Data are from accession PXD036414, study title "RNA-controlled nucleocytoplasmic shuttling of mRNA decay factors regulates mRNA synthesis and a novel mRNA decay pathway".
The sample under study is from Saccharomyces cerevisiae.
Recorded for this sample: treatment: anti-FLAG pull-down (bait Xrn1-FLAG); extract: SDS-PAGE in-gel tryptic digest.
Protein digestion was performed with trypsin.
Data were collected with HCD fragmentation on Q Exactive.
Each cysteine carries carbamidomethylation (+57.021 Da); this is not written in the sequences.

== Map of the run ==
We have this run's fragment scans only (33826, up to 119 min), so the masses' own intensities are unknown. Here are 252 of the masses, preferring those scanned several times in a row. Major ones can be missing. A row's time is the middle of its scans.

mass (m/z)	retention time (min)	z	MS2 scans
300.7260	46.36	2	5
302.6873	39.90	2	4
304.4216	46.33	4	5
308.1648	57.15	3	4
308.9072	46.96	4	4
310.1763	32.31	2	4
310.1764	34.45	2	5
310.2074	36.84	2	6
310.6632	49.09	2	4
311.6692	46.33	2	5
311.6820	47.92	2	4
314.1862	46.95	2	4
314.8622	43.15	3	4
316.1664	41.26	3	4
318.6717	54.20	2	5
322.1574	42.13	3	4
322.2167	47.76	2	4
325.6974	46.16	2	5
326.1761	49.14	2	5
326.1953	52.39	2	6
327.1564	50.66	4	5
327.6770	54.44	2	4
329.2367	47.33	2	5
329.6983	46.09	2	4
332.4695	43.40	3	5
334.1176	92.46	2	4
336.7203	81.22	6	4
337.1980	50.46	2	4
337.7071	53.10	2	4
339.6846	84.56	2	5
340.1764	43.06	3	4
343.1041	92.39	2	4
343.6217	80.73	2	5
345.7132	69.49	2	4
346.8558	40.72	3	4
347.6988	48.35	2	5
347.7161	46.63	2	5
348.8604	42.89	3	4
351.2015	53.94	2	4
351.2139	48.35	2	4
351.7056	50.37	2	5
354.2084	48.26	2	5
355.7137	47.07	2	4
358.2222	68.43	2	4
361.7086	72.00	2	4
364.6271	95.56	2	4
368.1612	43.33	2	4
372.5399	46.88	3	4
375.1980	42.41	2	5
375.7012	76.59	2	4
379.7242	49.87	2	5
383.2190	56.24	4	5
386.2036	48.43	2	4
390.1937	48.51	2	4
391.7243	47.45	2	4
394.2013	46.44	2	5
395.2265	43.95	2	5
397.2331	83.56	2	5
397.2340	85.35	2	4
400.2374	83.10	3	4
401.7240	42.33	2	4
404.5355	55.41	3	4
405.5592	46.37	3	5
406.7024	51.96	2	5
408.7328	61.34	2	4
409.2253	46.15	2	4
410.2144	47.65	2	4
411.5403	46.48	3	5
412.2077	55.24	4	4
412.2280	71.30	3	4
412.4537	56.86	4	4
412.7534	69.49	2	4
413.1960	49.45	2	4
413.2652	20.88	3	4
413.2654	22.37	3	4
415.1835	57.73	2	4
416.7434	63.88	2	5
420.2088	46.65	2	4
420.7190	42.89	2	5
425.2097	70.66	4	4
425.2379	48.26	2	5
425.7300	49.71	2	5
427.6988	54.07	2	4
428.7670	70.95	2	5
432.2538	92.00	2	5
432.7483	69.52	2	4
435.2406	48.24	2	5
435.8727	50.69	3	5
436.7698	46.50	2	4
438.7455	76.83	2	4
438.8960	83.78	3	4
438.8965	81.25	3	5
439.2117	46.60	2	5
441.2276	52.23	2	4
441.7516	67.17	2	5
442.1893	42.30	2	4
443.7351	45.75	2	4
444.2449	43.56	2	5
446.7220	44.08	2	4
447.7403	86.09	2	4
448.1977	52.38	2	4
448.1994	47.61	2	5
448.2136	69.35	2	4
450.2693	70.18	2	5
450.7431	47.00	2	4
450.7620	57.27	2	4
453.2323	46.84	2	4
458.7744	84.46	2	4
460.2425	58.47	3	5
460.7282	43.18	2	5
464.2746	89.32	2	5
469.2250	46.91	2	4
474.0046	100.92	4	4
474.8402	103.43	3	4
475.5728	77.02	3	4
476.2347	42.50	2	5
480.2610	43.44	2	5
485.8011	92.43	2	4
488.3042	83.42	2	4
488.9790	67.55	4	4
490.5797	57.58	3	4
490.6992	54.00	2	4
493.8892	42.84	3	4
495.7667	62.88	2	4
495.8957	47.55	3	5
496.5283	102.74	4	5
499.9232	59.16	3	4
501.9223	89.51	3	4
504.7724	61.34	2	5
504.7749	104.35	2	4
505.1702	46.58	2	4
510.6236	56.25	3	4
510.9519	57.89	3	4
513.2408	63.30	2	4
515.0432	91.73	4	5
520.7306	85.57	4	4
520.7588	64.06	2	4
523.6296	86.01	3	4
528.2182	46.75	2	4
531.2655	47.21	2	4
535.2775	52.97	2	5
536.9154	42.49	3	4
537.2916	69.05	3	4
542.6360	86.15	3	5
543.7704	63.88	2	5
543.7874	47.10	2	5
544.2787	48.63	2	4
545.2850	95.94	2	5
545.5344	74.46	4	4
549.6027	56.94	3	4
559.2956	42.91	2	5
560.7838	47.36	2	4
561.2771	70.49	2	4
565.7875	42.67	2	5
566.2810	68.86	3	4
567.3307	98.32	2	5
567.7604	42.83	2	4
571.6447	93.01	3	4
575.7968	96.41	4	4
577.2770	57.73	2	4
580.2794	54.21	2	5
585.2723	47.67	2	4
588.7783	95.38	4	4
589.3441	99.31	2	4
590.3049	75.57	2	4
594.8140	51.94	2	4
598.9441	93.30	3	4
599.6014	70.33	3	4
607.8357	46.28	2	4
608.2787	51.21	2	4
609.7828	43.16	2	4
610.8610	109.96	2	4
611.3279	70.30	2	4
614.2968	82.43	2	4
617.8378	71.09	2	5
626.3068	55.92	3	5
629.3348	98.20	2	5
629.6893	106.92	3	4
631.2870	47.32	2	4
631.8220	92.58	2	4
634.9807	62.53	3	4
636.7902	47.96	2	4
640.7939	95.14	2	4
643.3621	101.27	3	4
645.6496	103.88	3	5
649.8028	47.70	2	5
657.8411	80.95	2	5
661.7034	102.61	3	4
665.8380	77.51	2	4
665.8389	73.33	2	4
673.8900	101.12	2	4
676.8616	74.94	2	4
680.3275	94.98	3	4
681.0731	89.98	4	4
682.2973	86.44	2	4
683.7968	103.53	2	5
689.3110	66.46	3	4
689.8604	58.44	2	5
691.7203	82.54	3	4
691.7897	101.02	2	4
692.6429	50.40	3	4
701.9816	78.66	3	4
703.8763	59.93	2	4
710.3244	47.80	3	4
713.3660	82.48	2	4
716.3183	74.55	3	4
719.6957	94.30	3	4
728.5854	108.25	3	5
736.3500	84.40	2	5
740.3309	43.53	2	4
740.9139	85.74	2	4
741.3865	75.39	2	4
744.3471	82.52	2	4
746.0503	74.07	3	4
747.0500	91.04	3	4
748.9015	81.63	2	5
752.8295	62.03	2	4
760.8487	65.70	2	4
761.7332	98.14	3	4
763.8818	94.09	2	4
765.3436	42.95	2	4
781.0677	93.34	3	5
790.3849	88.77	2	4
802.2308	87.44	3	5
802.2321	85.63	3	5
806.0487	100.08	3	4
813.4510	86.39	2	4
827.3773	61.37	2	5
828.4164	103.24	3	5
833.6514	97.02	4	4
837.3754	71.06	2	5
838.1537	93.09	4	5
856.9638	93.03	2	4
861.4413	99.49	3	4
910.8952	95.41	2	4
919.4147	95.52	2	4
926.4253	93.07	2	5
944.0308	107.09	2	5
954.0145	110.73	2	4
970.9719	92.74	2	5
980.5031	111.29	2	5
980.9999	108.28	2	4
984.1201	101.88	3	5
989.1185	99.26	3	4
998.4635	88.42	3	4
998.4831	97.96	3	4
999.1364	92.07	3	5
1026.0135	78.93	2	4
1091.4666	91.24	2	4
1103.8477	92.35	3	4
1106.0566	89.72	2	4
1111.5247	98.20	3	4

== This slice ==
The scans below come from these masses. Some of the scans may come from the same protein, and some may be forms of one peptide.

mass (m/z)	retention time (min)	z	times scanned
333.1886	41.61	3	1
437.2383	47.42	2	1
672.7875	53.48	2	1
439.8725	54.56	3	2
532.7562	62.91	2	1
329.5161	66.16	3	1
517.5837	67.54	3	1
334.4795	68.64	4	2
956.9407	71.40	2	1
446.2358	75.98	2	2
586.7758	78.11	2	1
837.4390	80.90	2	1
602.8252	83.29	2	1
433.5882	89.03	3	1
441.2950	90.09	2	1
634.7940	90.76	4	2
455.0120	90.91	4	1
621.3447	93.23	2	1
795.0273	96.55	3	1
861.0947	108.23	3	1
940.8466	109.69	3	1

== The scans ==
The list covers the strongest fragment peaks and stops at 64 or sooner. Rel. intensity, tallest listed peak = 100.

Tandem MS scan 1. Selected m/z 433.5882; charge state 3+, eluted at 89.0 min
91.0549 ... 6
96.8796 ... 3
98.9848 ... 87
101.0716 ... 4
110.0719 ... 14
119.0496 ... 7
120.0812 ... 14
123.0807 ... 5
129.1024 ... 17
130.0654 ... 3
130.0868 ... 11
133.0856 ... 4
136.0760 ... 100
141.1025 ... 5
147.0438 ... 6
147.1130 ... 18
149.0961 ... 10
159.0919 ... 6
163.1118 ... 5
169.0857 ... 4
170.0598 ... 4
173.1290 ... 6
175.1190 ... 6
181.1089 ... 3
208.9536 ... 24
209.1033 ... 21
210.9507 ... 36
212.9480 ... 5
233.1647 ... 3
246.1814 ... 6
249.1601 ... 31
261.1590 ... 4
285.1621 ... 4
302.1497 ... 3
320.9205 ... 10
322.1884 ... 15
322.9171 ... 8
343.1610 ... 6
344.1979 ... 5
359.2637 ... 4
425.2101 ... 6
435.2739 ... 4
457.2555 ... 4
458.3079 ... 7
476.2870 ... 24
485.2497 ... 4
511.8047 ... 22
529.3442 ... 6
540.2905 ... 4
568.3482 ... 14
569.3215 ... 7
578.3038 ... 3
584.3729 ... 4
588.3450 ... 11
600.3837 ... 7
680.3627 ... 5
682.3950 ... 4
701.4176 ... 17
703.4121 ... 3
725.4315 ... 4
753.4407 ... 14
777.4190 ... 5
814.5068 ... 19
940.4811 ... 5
Fragment matches:
ion	m/z
imm. H	110.0719
y1-H2O	129.1024
y1-NH3	130.0868
imm. Y	136.0760
y1	147.1130
int(AH-CO)	181.1089
int(AH)	209.1033
y2	246.1814
a2	249.1601
int(IAH)	322.1884
int(LND)	343.1610
y3	359.2637
int(IAHI)	435.2739
a4	457.2555
y8^2	476.2870
b4	485.2497
y9^2	511.8047
y10^2	568.3482
y5	588.3450
y6	701.4176
y7	814.5068
b8	940.4811
Plausible peptides:
- YIAHILNDIVK (near certain, 99%)

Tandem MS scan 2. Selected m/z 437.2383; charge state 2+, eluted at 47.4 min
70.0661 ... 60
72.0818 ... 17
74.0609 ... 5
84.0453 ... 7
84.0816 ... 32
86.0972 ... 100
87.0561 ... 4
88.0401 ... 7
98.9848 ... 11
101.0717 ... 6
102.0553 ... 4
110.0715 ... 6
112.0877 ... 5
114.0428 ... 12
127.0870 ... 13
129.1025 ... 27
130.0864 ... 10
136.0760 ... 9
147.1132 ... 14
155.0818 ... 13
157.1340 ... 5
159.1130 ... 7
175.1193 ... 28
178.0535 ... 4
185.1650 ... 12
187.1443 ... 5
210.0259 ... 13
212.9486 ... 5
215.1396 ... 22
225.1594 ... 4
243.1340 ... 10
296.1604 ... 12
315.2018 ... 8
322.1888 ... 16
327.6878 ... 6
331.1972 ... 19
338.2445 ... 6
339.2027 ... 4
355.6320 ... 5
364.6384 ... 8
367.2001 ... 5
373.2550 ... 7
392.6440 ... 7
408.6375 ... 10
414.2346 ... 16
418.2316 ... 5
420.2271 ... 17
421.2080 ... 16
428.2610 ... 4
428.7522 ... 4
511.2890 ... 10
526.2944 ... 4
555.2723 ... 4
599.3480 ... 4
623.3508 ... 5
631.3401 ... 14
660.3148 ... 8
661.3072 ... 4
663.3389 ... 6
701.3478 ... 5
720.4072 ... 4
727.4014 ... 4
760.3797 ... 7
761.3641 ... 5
Fragment matches:
ion	m/z
imm. P	70.0661
imm. V	72.0818
imm. E-H2O	84.0453
imm. K-NH3	84.0816
imm. L/I	86.0972
imm. N	87.0561
imm. E	102.0553
y1-H2O	129.1025
y1-NH3	130.0864
y1	147.1132
a2	215.1396
b2	243.1340
y3	331.1972
y4	418.2316
y6	631.3401
y7	760.3797
Plausible peptides:
- IENVSPSK (very likely, 95%)

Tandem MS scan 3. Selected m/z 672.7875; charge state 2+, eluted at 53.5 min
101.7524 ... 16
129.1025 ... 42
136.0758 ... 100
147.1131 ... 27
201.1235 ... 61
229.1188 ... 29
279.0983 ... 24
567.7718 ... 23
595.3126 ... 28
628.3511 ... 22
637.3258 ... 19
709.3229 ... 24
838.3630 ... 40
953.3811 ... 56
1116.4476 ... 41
Fragment matches:
ion	m/z
y1-H2O	129.1025
imm. Y	136.0758
y1	147.1131
a2	201.1235
b2	229.1188
int(YD)	279.0983
y6	709.3229
y7	838.3630
y8	953.3811
y9	1116.4476
Plausible peptides:
- EVYDESM[+15.9949]AQEK (near certain, 99%)

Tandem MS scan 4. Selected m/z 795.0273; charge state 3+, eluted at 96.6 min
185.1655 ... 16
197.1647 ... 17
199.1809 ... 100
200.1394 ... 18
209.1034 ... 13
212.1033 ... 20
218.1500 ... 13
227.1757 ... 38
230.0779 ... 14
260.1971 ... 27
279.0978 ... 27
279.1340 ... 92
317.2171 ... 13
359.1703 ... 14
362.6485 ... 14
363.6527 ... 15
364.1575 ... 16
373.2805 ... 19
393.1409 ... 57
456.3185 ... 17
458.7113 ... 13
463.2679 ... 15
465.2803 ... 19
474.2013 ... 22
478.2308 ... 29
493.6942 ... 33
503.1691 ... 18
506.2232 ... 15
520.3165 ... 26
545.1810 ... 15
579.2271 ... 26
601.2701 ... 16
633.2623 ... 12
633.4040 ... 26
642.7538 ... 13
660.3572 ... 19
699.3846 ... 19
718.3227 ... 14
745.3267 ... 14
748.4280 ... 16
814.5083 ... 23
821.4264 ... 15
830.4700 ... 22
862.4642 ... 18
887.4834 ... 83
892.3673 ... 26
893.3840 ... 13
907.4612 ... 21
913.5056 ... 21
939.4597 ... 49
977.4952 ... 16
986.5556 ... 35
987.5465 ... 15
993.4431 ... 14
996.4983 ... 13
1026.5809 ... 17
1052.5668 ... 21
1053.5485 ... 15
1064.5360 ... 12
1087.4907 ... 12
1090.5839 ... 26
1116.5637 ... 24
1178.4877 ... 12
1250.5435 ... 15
Fragment matches: nothing assigned
Plausible peptides: unidentified

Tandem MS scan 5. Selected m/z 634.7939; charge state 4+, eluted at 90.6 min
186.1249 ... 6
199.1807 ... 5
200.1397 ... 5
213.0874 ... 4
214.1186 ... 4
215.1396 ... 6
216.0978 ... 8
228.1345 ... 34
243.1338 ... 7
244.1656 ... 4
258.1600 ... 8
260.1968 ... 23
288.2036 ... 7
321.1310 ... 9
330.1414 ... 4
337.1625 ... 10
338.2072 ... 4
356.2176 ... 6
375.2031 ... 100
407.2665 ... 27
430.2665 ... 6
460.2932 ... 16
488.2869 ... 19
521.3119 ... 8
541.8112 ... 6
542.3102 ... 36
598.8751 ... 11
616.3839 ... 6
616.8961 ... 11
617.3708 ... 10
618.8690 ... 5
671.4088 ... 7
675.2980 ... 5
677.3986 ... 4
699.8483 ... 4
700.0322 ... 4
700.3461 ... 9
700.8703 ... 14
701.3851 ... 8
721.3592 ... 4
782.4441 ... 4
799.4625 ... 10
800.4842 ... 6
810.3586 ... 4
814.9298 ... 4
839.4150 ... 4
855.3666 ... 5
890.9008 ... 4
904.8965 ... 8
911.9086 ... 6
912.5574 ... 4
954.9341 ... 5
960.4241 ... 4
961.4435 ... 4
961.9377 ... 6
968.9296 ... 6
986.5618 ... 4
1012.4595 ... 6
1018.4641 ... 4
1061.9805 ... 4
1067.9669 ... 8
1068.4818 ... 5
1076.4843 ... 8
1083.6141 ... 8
Fragment matches:
ion	m/z
a2	200.1397
b2	228.1345
y3	375.2031
y4	488.2869
y17^3	675.2980
y17^2	1012.4595
y18^2	1061.9805
Plausible peptides:
- LNADVEHDYAFQVSNEDTINNK (toss-up, 60%)
- another sequence or form (toss-up, 40%)

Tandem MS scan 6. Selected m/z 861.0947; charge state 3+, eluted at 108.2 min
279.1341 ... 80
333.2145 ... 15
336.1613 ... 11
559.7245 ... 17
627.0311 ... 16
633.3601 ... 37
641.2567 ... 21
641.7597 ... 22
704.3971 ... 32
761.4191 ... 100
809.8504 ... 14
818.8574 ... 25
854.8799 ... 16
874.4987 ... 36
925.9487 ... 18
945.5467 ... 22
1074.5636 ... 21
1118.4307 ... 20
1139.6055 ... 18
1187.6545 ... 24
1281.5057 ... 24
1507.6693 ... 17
Fragment matches:
ion	m/z
y3	333.2145
b10^2	559.7245
y7	633.3601
b11^2	641.2567
b11^2 M+1	641.7597
y8	704.3971
y9	761.4191
b14-H2O^2	809.8504
b14^2	818.8574
y10	874.4987
y11	945.5467
y12	1074.5636
b10	1118.4307
y13	1187.6545
b11	1281.5057
b13	1507.6693
Plausible peptides:
- KCDSSENPAEYILEAIGAGATASVK (very likely, 90%)

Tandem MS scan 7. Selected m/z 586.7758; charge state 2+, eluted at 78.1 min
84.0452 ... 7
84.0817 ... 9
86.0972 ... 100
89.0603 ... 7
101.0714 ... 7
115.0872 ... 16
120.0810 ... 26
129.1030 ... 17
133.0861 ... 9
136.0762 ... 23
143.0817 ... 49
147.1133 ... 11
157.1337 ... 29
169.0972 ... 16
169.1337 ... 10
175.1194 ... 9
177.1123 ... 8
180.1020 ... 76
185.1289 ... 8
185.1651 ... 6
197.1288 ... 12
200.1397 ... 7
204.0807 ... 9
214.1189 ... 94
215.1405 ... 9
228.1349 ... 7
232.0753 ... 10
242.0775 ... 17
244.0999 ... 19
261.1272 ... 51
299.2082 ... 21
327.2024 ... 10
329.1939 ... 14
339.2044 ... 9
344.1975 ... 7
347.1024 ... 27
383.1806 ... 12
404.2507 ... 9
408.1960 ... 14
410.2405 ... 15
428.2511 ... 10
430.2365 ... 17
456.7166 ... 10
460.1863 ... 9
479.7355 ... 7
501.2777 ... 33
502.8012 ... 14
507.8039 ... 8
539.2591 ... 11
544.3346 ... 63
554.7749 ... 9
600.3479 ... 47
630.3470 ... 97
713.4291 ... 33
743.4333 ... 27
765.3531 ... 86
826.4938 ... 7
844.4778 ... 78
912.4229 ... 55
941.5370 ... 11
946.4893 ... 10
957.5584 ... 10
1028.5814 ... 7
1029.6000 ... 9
Fragment matches:
ion	m/z
imm. E-H2O	84.0452
imm. L/I	86.0972
imm. F	120.0810
imm. Y	136.0762
y1	175.1194
b2-CH4SO	197.1288
b2	261.1272
b3-CH4SO	344.1975
y7^2	383.1806
b3	408.1960
y8^2	456.7166
y5	539.2591
p-CH4SO^2	554.7749
y7	765.3531
y8	912.4229
Plausible peptides:
- LM[+15.9949]FPEGSGYR (very likely, 90%)
Likely also present: AAAITLPEGTVK, charge 2, m/z 585.84; its peaks: b2 143.0817, y1 147.1133, b3 214.1189, b4 327.2024, y4 404.2507, b5 428.2511, y6 630.3470, y7 743.4333, y8 844.4778, y9 957.5584

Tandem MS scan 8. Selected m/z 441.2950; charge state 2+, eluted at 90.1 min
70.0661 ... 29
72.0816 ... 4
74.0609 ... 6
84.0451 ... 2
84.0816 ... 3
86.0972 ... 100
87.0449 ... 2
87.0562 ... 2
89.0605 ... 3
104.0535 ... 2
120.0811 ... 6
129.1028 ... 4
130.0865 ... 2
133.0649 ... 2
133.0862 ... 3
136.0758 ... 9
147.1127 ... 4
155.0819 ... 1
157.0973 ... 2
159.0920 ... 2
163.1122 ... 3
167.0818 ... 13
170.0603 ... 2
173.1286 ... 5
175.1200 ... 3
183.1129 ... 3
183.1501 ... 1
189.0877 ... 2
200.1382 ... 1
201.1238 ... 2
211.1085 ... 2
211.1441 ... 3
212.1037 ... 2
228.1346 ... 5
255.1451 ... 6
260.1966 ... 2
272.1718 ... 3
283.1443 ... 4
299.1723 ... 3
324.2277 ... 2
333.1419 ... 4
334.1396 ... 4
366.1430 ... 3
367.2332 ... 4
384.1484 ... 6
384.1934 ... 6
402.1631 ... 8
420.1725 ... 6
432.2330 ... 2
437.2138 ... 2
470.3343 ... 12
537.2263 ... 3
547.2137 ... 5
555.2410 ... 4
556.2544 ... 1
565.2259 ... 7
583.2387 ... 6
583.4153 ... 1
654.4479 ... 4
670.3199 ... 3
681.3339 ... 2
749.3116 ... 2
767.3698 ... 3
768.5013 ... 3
Fragment matches:
ion	m/z
imm. P	70.0661
imm. K-NH3	84.0816
imm. L/I	86.0972
imm. N	87.0562
y1-H2O	129.1028
y1-NH3	130.0865
y1	147.1127
int(IP-CO)	183.1501
a2	200.1382
b2-NH3	211.1085
int(IP)	211.1441
b2	228.1346
y2	260.1966
b3	299.1723
int(IPL)	324.2277
y4	470.3343
y5	583.4153
y6	654.4479
y7	768.5013
Plausible peptides:
- LNAIPLLK (near certain, 99%)

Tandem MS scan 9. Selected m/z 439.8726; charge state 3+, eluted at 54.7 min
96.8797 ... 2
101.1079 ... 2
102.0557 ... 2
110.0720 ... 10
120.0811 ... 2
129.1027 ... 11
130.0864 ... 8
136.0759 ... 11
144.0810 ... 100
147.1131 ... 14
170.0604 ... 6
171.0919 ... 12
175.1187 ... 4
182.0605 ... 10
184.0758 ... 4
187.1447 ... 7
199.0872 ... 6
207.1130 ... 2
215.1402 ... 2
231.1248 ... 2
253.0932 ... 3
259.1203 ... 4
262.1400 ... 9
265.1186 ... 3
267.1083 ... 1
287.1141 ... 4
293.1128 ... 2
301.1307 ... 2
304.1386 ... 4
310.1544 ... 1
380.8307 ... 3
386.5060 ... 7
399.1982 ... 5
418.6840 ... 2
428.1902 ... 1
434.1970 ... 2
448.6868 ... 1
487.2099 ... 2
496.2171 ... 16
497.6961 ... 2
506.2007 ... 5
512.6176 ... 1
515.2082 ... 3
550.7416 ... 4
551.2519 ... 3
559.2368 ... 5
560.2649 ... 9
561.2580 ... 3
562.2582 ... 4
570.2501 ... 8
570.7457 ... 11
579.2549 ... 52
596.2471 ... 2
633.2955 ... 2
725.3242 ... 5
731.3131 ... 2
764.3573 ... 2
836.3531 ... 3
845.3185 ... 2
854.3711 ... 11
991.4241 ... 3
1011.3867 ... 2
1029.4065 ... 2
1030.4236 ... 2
Fragment matches: nothing assigned
Plausible peptides: no reliable match

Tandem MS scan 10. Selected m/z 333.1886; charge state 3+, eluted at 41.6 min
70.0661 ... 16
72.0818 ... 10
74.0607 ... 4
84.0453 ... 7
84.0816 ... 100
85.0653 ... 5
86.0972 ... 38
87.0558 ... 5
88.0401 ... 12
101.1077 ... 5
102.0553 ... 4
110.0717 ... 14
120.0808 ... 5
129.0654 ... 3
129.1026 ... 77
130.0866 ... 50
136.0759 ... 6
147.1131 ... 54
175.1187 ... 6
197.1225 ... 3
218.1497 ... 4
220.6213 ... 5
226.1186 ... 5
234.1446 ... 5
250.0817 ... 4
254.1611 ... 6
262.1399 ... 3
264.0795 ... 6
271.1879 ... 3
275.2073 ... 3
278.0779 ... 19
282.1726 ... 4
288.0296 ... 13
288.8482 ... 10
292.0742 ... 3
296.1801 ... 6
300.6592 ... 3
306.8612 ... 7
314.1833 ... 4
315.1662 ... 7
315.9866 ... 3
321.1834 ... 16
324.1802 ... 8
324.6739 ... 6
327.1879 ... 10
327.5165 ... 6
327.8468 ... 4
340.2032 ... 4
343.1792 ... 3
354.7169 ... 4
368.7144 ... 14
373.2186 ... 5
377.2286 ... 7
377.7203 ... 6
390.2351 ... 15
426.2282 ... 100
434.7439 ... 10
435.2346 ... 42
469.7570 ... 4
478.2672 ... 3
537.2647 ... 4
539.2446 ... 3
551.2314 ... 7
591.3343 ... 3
Fragment matches:
ion	m/z
imm. P	70.0661
y1^2	74.0607
imm. K-NH3	84.0816
imm. D	88.0401
imm. K	101.1077
y1-H2O	129.1026
y1-NH3	130.0866
y1	147.1131
b3-NH3^2	197.1225
b4^2	254.1611
y2	262.1399
b2-NH3	296.1801
p-H2O^3	327.1879
p-NH3^3	327.5165
b6^2	340.2032
y7^2	343.1792
b7^2	368.7144
b8^2	426.2282
int(PPTAGD)	539.2446
b5-NH3	591.3343
Plausible peptides:
- RRPPTAGDK (near certain, 98%)

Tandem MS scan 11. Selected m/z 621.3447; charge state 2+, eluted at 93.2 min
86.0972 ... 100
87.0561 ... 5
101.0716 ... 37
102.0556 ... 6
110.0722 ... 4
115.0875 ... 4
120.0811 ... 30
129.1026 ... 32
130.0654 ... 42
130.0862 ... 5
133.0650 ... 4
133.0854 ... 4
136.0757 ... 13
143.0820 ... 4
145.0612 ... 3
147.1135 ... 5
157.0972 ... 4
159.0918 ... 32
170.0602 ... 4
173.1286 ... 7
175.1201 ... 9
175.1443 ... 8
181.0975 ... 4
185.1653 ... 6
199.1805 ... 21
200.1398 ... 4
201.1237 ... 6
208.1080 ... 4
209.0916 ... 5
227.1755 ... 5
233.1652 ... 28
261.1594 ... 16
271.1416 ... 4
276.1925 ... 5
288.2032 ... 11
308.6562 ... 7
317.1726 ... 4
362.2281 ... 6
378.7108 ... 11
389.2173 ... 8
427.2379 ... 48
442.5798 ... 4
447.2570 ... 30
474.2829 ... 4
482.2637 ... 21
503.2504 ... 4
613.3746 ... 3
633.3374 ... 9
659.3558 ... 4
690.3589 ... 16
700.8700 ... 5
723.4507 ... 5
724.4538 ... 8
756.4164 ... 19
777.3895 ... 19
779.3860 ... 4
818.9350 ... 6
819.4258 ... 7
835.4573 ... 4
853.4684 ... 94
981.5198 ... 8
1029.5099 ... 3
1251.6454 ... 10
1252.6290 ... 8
Fragment matches:
ion	m/z
imm. L/I	86.0972
imm. Q	101.0716
imm. F	120.0811
imm. W	159.0918
y1	175.1201
a2	233.1652
b2	261.1594
y2	288.2032
y6^2	378.7108
b3	389.2173
y7^2	427.2379
y3	474.2829
y5	659.3558
y6	756.4164
y7	853.4684
y8	981.5198
Plausible peptides:
- FLQPPGQWIR (near certain, 99%)

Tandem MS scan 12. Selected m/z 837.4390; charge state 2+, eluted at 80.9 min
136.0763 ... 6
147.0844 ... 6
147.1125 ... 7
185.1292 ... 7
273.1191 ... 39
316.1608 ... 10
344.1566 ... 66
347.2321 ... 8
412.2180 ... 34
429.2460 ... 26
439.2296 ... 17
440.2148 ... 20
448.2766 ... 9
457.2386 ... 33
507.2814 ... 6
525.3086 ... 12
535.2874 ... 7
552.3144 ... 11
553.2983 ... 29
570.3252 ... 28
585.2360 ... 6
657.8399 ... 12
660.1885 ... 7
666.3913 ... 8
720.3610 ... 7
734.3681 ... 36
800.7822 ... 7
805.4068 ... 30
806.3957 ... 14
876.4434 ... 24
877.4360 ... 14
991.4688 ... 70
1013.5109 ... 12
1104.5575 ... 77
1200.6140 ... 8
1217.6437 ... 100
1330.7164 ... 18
Fragment matches:
ion	m/z
y1	147.1125
int(AI)	185.1292
b3	273.1191
a4	316.1608
b4	344.1566
y3	347.2321
a5	429.2460
b5-H2O	439.2296
b5-NH3	440.2148
y4	448.2766
b5	457.2386
b6-H2O	552.3144
b6-NH3	553.2983
b6	570.3252
y7	734.3681
y8	805.4068
y9	876.4434
y10	991.4688
y11	1104.5575
y12-NH3	1200.6140
y12	1217.6437
y13	1330.7164
Plausible peptides:
- TGNAILIDAAGNDTTVK (near certain, 99%)

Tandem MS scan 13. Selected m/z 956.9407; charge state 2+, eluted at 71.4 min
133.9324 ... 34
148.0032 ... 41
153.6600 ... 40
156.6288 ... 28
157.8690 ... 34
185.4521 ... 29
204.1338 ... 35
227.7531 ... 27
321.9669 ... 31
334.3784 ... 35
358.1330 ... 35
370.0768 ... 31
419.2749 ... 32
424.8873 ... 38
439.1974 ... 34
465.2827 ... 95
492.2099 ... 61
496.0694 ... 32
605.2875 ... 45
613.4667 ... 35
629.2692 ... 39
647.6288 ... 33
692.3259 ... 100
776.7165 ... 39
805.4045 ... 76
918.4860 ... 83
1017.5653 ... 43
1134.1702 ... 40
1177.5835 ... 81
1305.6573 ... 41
Fragment matches:
ion	m/z
y2	204.1338
int(NEN)	358.1330
y7	605.2875
y8	692.3259
y9	805.4045
y10	918.4860
y11	1017.5653
y12	1177.5835
y13	1305.6573
Plausible peptides:
- SYNENQCVIISGESGAGK (very likely, 90%)

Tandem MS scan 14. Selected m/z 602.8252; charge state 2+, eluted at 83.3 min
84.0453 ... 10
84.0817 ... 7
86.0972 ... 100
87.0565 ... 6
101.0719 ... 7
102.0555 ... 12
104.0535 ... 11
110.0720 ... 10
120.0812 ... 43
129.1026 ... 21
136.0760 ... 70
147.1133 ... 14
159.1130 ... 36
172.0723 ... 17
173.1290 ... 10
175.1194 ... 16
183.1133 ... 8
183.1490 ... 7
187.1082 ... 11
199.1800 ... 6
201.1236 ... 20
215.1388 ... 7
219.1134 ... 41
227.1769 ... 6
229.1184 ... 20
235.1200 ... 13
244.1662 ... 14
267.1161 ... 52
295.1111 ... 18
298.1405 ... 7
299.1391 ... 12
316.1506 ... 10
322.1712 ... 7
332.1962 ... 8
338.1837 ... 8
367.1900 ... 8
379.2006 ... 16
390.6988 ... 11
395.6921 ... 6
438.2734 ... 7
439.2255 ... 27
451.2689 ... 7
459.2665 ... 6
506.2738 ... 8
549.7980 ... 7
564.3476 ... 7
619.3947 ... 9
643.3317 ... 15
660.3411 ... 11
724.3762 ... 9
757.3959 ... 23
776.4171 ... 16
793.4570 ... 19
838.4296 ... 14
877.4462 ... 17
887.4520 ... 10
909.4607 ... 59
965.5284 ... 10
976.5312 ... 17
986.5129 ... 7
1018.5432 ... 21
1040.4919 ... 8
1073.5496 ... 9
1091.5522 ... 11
Fragment matches:
ion	m/z
imm. K-NH3	84.0817
imm. L/I	86.0972
imm. N	87.0565
y1-H2O	129.1026
y1	147.1133
a2	201.1236
b2	229.1184
b3-H2O	298.1405
b3	316.1506
y7	776.4171
y9	976.5312
y10-H2O	1073.5496
y10	1091.5522
Plausible peptides:
- IDSLDSISNLK (near certain, 99%)

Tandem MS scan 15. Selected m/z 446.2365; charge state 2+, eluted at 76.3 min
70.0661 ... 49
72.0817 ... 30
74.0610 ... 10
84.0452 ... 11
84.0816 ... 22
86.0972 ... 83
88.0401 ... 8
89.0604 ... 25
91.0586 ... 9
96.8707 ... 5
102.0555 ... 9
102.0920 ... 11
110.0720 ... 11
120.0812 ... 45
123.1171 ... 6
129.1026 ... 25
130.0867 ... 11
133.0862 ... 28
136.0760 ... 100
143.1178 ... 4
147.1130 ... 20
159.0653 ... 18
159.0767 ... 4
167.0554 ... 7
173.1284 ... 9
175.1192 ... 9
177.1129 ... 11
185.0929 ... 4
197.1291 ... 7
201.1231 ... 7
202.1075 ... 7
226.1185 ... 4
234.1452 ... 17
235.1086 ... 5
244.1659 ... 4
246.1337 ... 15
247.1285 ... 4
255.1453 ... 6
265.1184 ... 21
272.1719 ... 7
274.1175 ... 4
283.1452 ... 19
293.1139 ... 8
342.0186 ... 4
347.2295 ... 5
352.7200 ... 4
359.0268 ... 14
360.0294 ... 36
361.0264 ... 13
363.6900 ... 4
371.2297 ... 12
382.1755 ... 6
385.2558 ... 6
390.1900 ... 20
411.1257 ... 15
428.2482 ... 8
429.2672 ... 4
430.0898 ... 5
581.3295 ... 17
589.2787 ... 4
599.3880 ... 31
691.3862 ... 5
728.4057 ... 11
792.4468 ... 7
Fragment matches:
ion	m/z
imm. K-NH3	84.0816
imm. L/I	86.0972
imm. F	120.0812
y1-H2O	129.1026
y1-NH3	130.0867
imm. Y	136.0760
y1	147.1130
y2	234.1452
a2	283.1452
y3	347.2295
b3	382.1755
y5	581.3295
y6	728.4057
Plausible peptides:
- YFAYISK (near certain, 99%)

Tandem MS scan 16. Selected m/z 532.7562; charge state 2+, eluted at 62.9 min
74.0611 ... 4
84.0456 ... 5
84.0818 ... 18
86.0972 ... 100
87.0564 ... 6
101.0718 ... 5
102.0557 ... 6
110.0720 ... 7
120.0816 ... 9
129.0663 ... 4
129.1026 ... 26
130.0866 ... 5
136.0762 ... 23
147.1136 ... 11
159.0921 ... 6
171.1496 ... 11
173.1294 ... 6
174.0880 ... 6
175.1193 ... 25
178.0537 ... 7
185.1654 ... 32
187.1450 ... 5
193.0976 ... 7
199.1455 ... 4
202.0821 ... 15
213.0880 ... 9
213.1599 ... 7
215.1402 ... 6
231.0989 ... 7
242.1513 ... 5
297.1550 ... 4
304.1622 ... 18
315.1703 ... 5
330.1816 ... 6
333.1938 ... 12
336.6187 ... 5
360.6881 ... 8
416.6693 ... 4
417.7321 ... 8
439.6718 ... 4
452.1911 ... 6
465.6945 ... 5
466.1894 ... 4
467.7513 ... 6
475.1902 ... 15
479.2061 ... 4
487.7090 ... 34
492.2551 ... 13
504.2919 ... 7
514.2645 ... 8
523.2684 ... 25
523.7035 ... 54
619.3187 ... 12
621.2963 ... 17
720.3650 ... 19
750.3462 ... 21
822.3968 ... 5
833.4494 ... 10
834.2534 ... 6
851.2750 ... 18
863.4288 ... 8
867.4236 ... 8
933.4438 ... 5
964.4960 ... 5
Fragment matches:
ion	m/z
imm. E-H2O	84.0456
imm. L/I	86.0972
a1	87.0564
imm. E	102.0557
imm. Y	136.0762
a2	174.0880
y1	175.1193
b2	202.0821
b3-H2O	297.1550
b3	315.1703
y4	492.2551
y5	621.2963
y6	750.3462
y7	863.4288
y8-NH3	933.4438
Plausible peptides:
- NSLEEGPYR (near certain, 99%)

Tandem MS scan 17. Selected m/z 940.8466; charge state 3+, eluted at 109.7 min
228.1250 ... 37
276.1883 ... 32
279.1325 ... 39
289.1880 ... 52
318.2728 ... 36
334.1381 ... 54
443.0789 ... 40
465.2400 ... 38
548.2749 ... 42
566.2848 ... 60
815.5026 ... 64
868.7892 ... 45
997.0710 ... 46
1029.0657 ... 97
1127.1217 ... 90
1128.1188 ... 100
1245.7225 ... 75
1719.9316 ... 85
Fragment matches: nothing assigned
Plausible peptides: no confident match

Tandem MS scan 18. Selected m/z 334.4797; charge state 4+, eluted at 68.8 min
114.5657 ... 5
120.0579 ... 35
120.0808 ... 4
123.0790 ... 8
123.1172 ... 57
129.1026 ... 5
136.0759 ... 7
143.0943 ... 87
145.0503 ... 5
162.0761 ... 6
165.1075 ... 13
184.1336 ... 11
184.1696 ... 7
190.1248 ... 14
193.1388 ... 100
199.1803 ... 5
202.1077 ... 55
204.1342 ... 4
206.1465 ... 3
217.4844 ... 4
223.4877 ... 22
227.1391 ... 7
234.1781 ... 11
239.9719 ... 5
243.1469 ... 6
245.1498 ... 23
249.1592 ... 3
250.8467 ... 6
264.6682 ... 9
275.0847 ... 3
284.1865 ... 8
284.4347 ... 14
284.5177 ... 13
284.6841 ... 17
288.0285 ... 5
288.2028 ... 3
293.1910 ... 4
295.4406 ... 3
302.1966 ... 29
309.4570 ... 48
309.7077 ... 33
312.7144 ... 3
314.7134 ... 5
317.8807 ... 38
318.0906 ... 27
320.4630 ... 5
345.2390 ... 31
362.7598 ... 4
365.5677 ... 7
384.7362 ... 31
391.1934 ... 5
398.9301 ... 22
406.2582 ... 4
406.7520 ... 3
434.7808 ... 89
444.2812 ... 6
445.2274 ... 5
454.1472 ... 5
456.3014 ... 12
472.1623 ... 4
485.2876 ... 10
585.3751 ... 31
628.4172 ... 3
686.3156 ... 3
Fragment matches: nothing assigned
Plausible peptides: unknown

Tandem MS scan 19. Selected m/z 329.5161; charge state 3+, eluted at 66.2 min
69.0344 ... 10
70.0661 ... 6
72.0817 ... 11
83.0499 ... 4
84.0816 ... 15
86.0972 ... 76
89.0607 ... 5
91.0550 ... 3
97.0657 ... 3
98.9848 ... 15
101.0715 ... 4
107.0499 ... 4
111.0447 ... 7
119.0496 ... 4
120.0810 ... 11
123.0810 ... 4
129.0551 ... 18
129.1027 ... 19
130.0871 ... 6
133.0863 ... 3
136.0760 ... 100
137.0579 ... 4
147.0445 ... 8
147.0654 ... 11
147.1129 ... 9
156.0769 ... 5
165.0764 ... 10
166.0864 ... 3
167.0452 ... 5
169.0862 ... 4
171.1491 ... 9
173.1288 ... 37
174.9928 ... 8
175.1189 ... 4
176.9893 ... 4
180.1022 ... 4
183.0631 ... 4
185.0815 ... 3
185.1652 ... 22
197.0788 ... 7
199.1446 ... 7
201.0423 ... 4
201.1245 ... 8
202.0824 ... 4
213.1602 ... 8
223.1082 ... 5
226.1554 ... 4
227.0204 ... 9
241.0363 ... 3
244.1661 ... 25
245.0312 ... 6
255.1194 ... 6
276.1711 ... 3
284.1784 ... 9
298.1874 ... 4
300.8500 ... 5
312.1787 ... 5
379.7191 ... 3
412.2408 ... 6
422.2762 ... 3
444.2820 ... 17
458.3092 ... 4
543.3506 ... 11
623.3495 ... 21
Fragment matches:
ion	m/z
imm. K-NH3	84.0816
imm. L/I	86.0972
imm. F	120.0810
y1-H2O	129.1027
y1-NH3	130.0871
imm. Y	136.0760
y1	147.1129
a2	223.1082
y5^2	312.1787
y7^2	412.2408
y3	422.2762
y5	623.3495
Plausible peptides:
- YSISNFKK (very likely, 90%)

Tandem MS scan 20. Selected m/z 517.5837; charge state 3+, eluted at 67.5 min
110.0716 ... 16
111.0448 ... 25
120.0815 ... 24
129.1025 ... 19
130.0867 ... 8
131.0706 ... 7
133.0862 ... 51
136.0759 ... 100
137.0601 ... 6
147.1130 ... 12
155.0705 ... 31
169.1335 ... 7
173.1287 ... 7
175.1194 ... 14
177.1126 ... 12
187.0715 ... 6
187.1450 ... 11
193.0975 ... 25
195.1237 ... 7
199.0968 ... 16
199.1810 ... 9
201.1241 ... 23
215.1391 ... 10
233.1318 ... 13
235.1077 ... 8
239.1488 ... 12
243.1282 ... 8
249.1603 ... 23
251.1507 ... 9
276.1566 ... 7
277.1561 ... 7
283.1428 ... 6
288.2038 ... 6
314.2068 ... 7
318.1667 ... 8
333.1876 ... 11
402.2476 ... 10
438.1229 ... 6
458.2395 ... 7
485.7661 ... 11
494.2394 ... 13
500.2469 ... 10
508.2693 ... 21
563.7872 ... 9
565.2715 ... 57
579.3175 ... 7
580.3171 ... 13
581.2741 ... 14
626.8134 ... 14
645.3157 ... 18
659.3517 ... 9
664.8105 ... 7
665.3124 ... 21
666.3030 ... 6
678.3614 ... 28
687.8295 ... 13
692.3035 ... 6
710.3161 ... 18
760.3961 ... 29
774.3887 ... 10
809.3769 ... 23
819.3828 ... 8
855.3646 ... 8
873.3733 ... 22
Fragment matches:
ion	m/z
imm. H	110.0716
imm. Y	136.0759
y1	175.1194
b2	251.1507
b5^2	283.1428
y3	333.1876
b4	494.2394
b5	565.2715
y5	581.2741
b6	678.3614
y6-H2O	692.3035
y6	710.3161
y7-CH4SO	809.3769
y7-H2O	855.3646
y7	873.3733
Plausible peptides:
- HLENALYETM[+15.9949]SAR (near certain, 99%)

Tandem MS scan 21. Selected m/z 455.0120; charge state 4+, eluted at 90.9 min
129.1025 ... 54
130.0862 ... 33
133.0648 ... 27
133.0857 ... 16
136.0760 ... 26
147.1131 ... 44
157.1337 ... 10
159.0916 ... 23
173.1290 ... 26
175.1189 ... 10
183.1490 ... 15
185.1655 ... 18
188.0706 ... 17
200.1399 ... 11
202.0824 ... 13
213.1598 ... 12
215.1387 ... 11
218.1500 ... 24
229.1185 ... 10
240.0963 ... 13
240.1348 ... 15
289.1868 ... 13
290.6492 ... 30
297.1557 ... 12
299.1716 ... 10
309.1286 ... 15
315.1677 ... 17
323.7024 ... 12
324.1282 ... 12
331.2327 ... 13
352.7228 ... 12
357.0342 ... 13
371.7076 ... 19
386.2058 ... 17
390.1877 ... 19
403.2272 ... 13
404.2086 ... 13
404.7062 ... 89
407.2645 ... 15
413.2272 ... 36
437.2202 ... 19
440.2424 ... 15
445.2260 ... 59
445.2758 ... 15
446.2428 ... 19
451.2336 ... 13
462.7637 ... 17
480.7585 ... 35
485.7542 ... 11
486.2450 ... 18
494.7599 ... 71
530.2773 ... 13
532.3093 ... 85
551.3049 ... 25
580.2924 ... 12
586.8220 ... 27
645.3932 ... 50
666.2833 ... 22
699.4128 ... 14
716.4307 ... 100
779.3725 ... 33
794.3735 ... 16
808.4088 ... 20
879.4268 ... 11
Fragment matches:
ion	m/z
b2^2	129.1025
y1-NH3	130.0862
y1	147.1131
int(VL-CO)	185.1655
y2-H2O	200.1399
int(SN)	202.0824
int(VL)	213.1598
y2	218.1500
b7^3	297.1557
int(NLA)	299.1716
b5^2	315.1677
y3	331.2327
b6^2	371.7076
int(ALSN)	386.2058
b7^2	445.2260
y4	445.2758
b8-H2O^2	485.7542
b8-NH3^2	486.2450
b8^2	494.7599
y5	532.3093
b9^2	551.3049
b10^2	586.8220
y6	645.3932
y7	716.4307
Plausible peptides:
- KKENELM[+15.9949]VLALSNLAK (near certain, 99%)

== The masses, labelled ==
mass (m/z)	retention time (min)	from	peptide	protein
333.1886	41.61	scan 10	RRPPTAGDK	MYO3 (or a close relative)
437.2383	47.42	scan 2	IENVSPSK	SAC7
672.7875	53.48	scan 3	EVYDESM[+15.9949]AQEK	SNQ2
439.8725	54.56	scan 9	unassigned	-
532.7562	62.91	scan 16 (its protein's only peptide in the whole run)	NSLEEGPYR	RTT10 (rests on one peptide)
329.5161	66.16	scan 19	YSISNFKK	EBS1
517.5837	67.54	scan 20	HLENALYETM[+15.9949]SAR	EBS1
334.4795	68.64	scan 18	unassigned	-
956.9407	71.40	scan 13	SYNENQCVIISGESGAGK	MYO3 (or a close relative)
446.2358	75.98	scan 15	YFAYISK	UTP6
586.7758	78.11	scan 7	LM[+15.9949]FPEGSGYR	YOL098C
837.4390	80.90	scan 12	TGNAILIDAAGNDTTVK	ORC1
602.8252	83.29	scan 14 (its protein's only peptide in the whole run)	IDSLDSISNLK	STE5 (rests on one peptide)
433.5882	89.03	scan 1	YIAHILNDIVK	EBS1
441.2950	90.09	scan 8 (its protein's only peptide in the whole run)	LNAIPLLK	NUT1 (rests on one peptide)
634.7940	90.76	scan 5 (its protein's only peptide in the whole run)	LNADVEHDYAFQVSNEDTINNK (uncertain)	GSF2, if the peptide is right (rests on one peptide)
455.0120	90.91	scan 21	KKENELM[+15.9949]VLALSNLAK	RRB1
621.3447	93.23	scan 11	FLQPPGQWIR	NMD3
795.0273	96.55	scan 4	unassigned	-
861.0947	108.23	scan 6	KCDSSENPAEYILEAIGAGATASVK	SNQ2
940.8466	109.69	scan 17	unassigned	-

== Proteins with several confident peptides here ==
- Scans 1, 19 and 20: 3 peptides of Nonsense-mediated mRNA decay factor EBS1 (EBS1, Q03466). These scans cover residues 220-227, 355-367 and 418-428 of its 884 residues.
- Scans 3 and 6: 2 peptides of Protein SNQ2 (SNQ2, P32568). These scans cover residues 476-486 and 1097-1121 of its 1501 residues.
- Scans 10 and 13: 2 peptides of Myosin-3 (MYO3, P36006). These scans cover residues 118-135 and 575-583 of its 1272 residues. Each could also come from a close relative.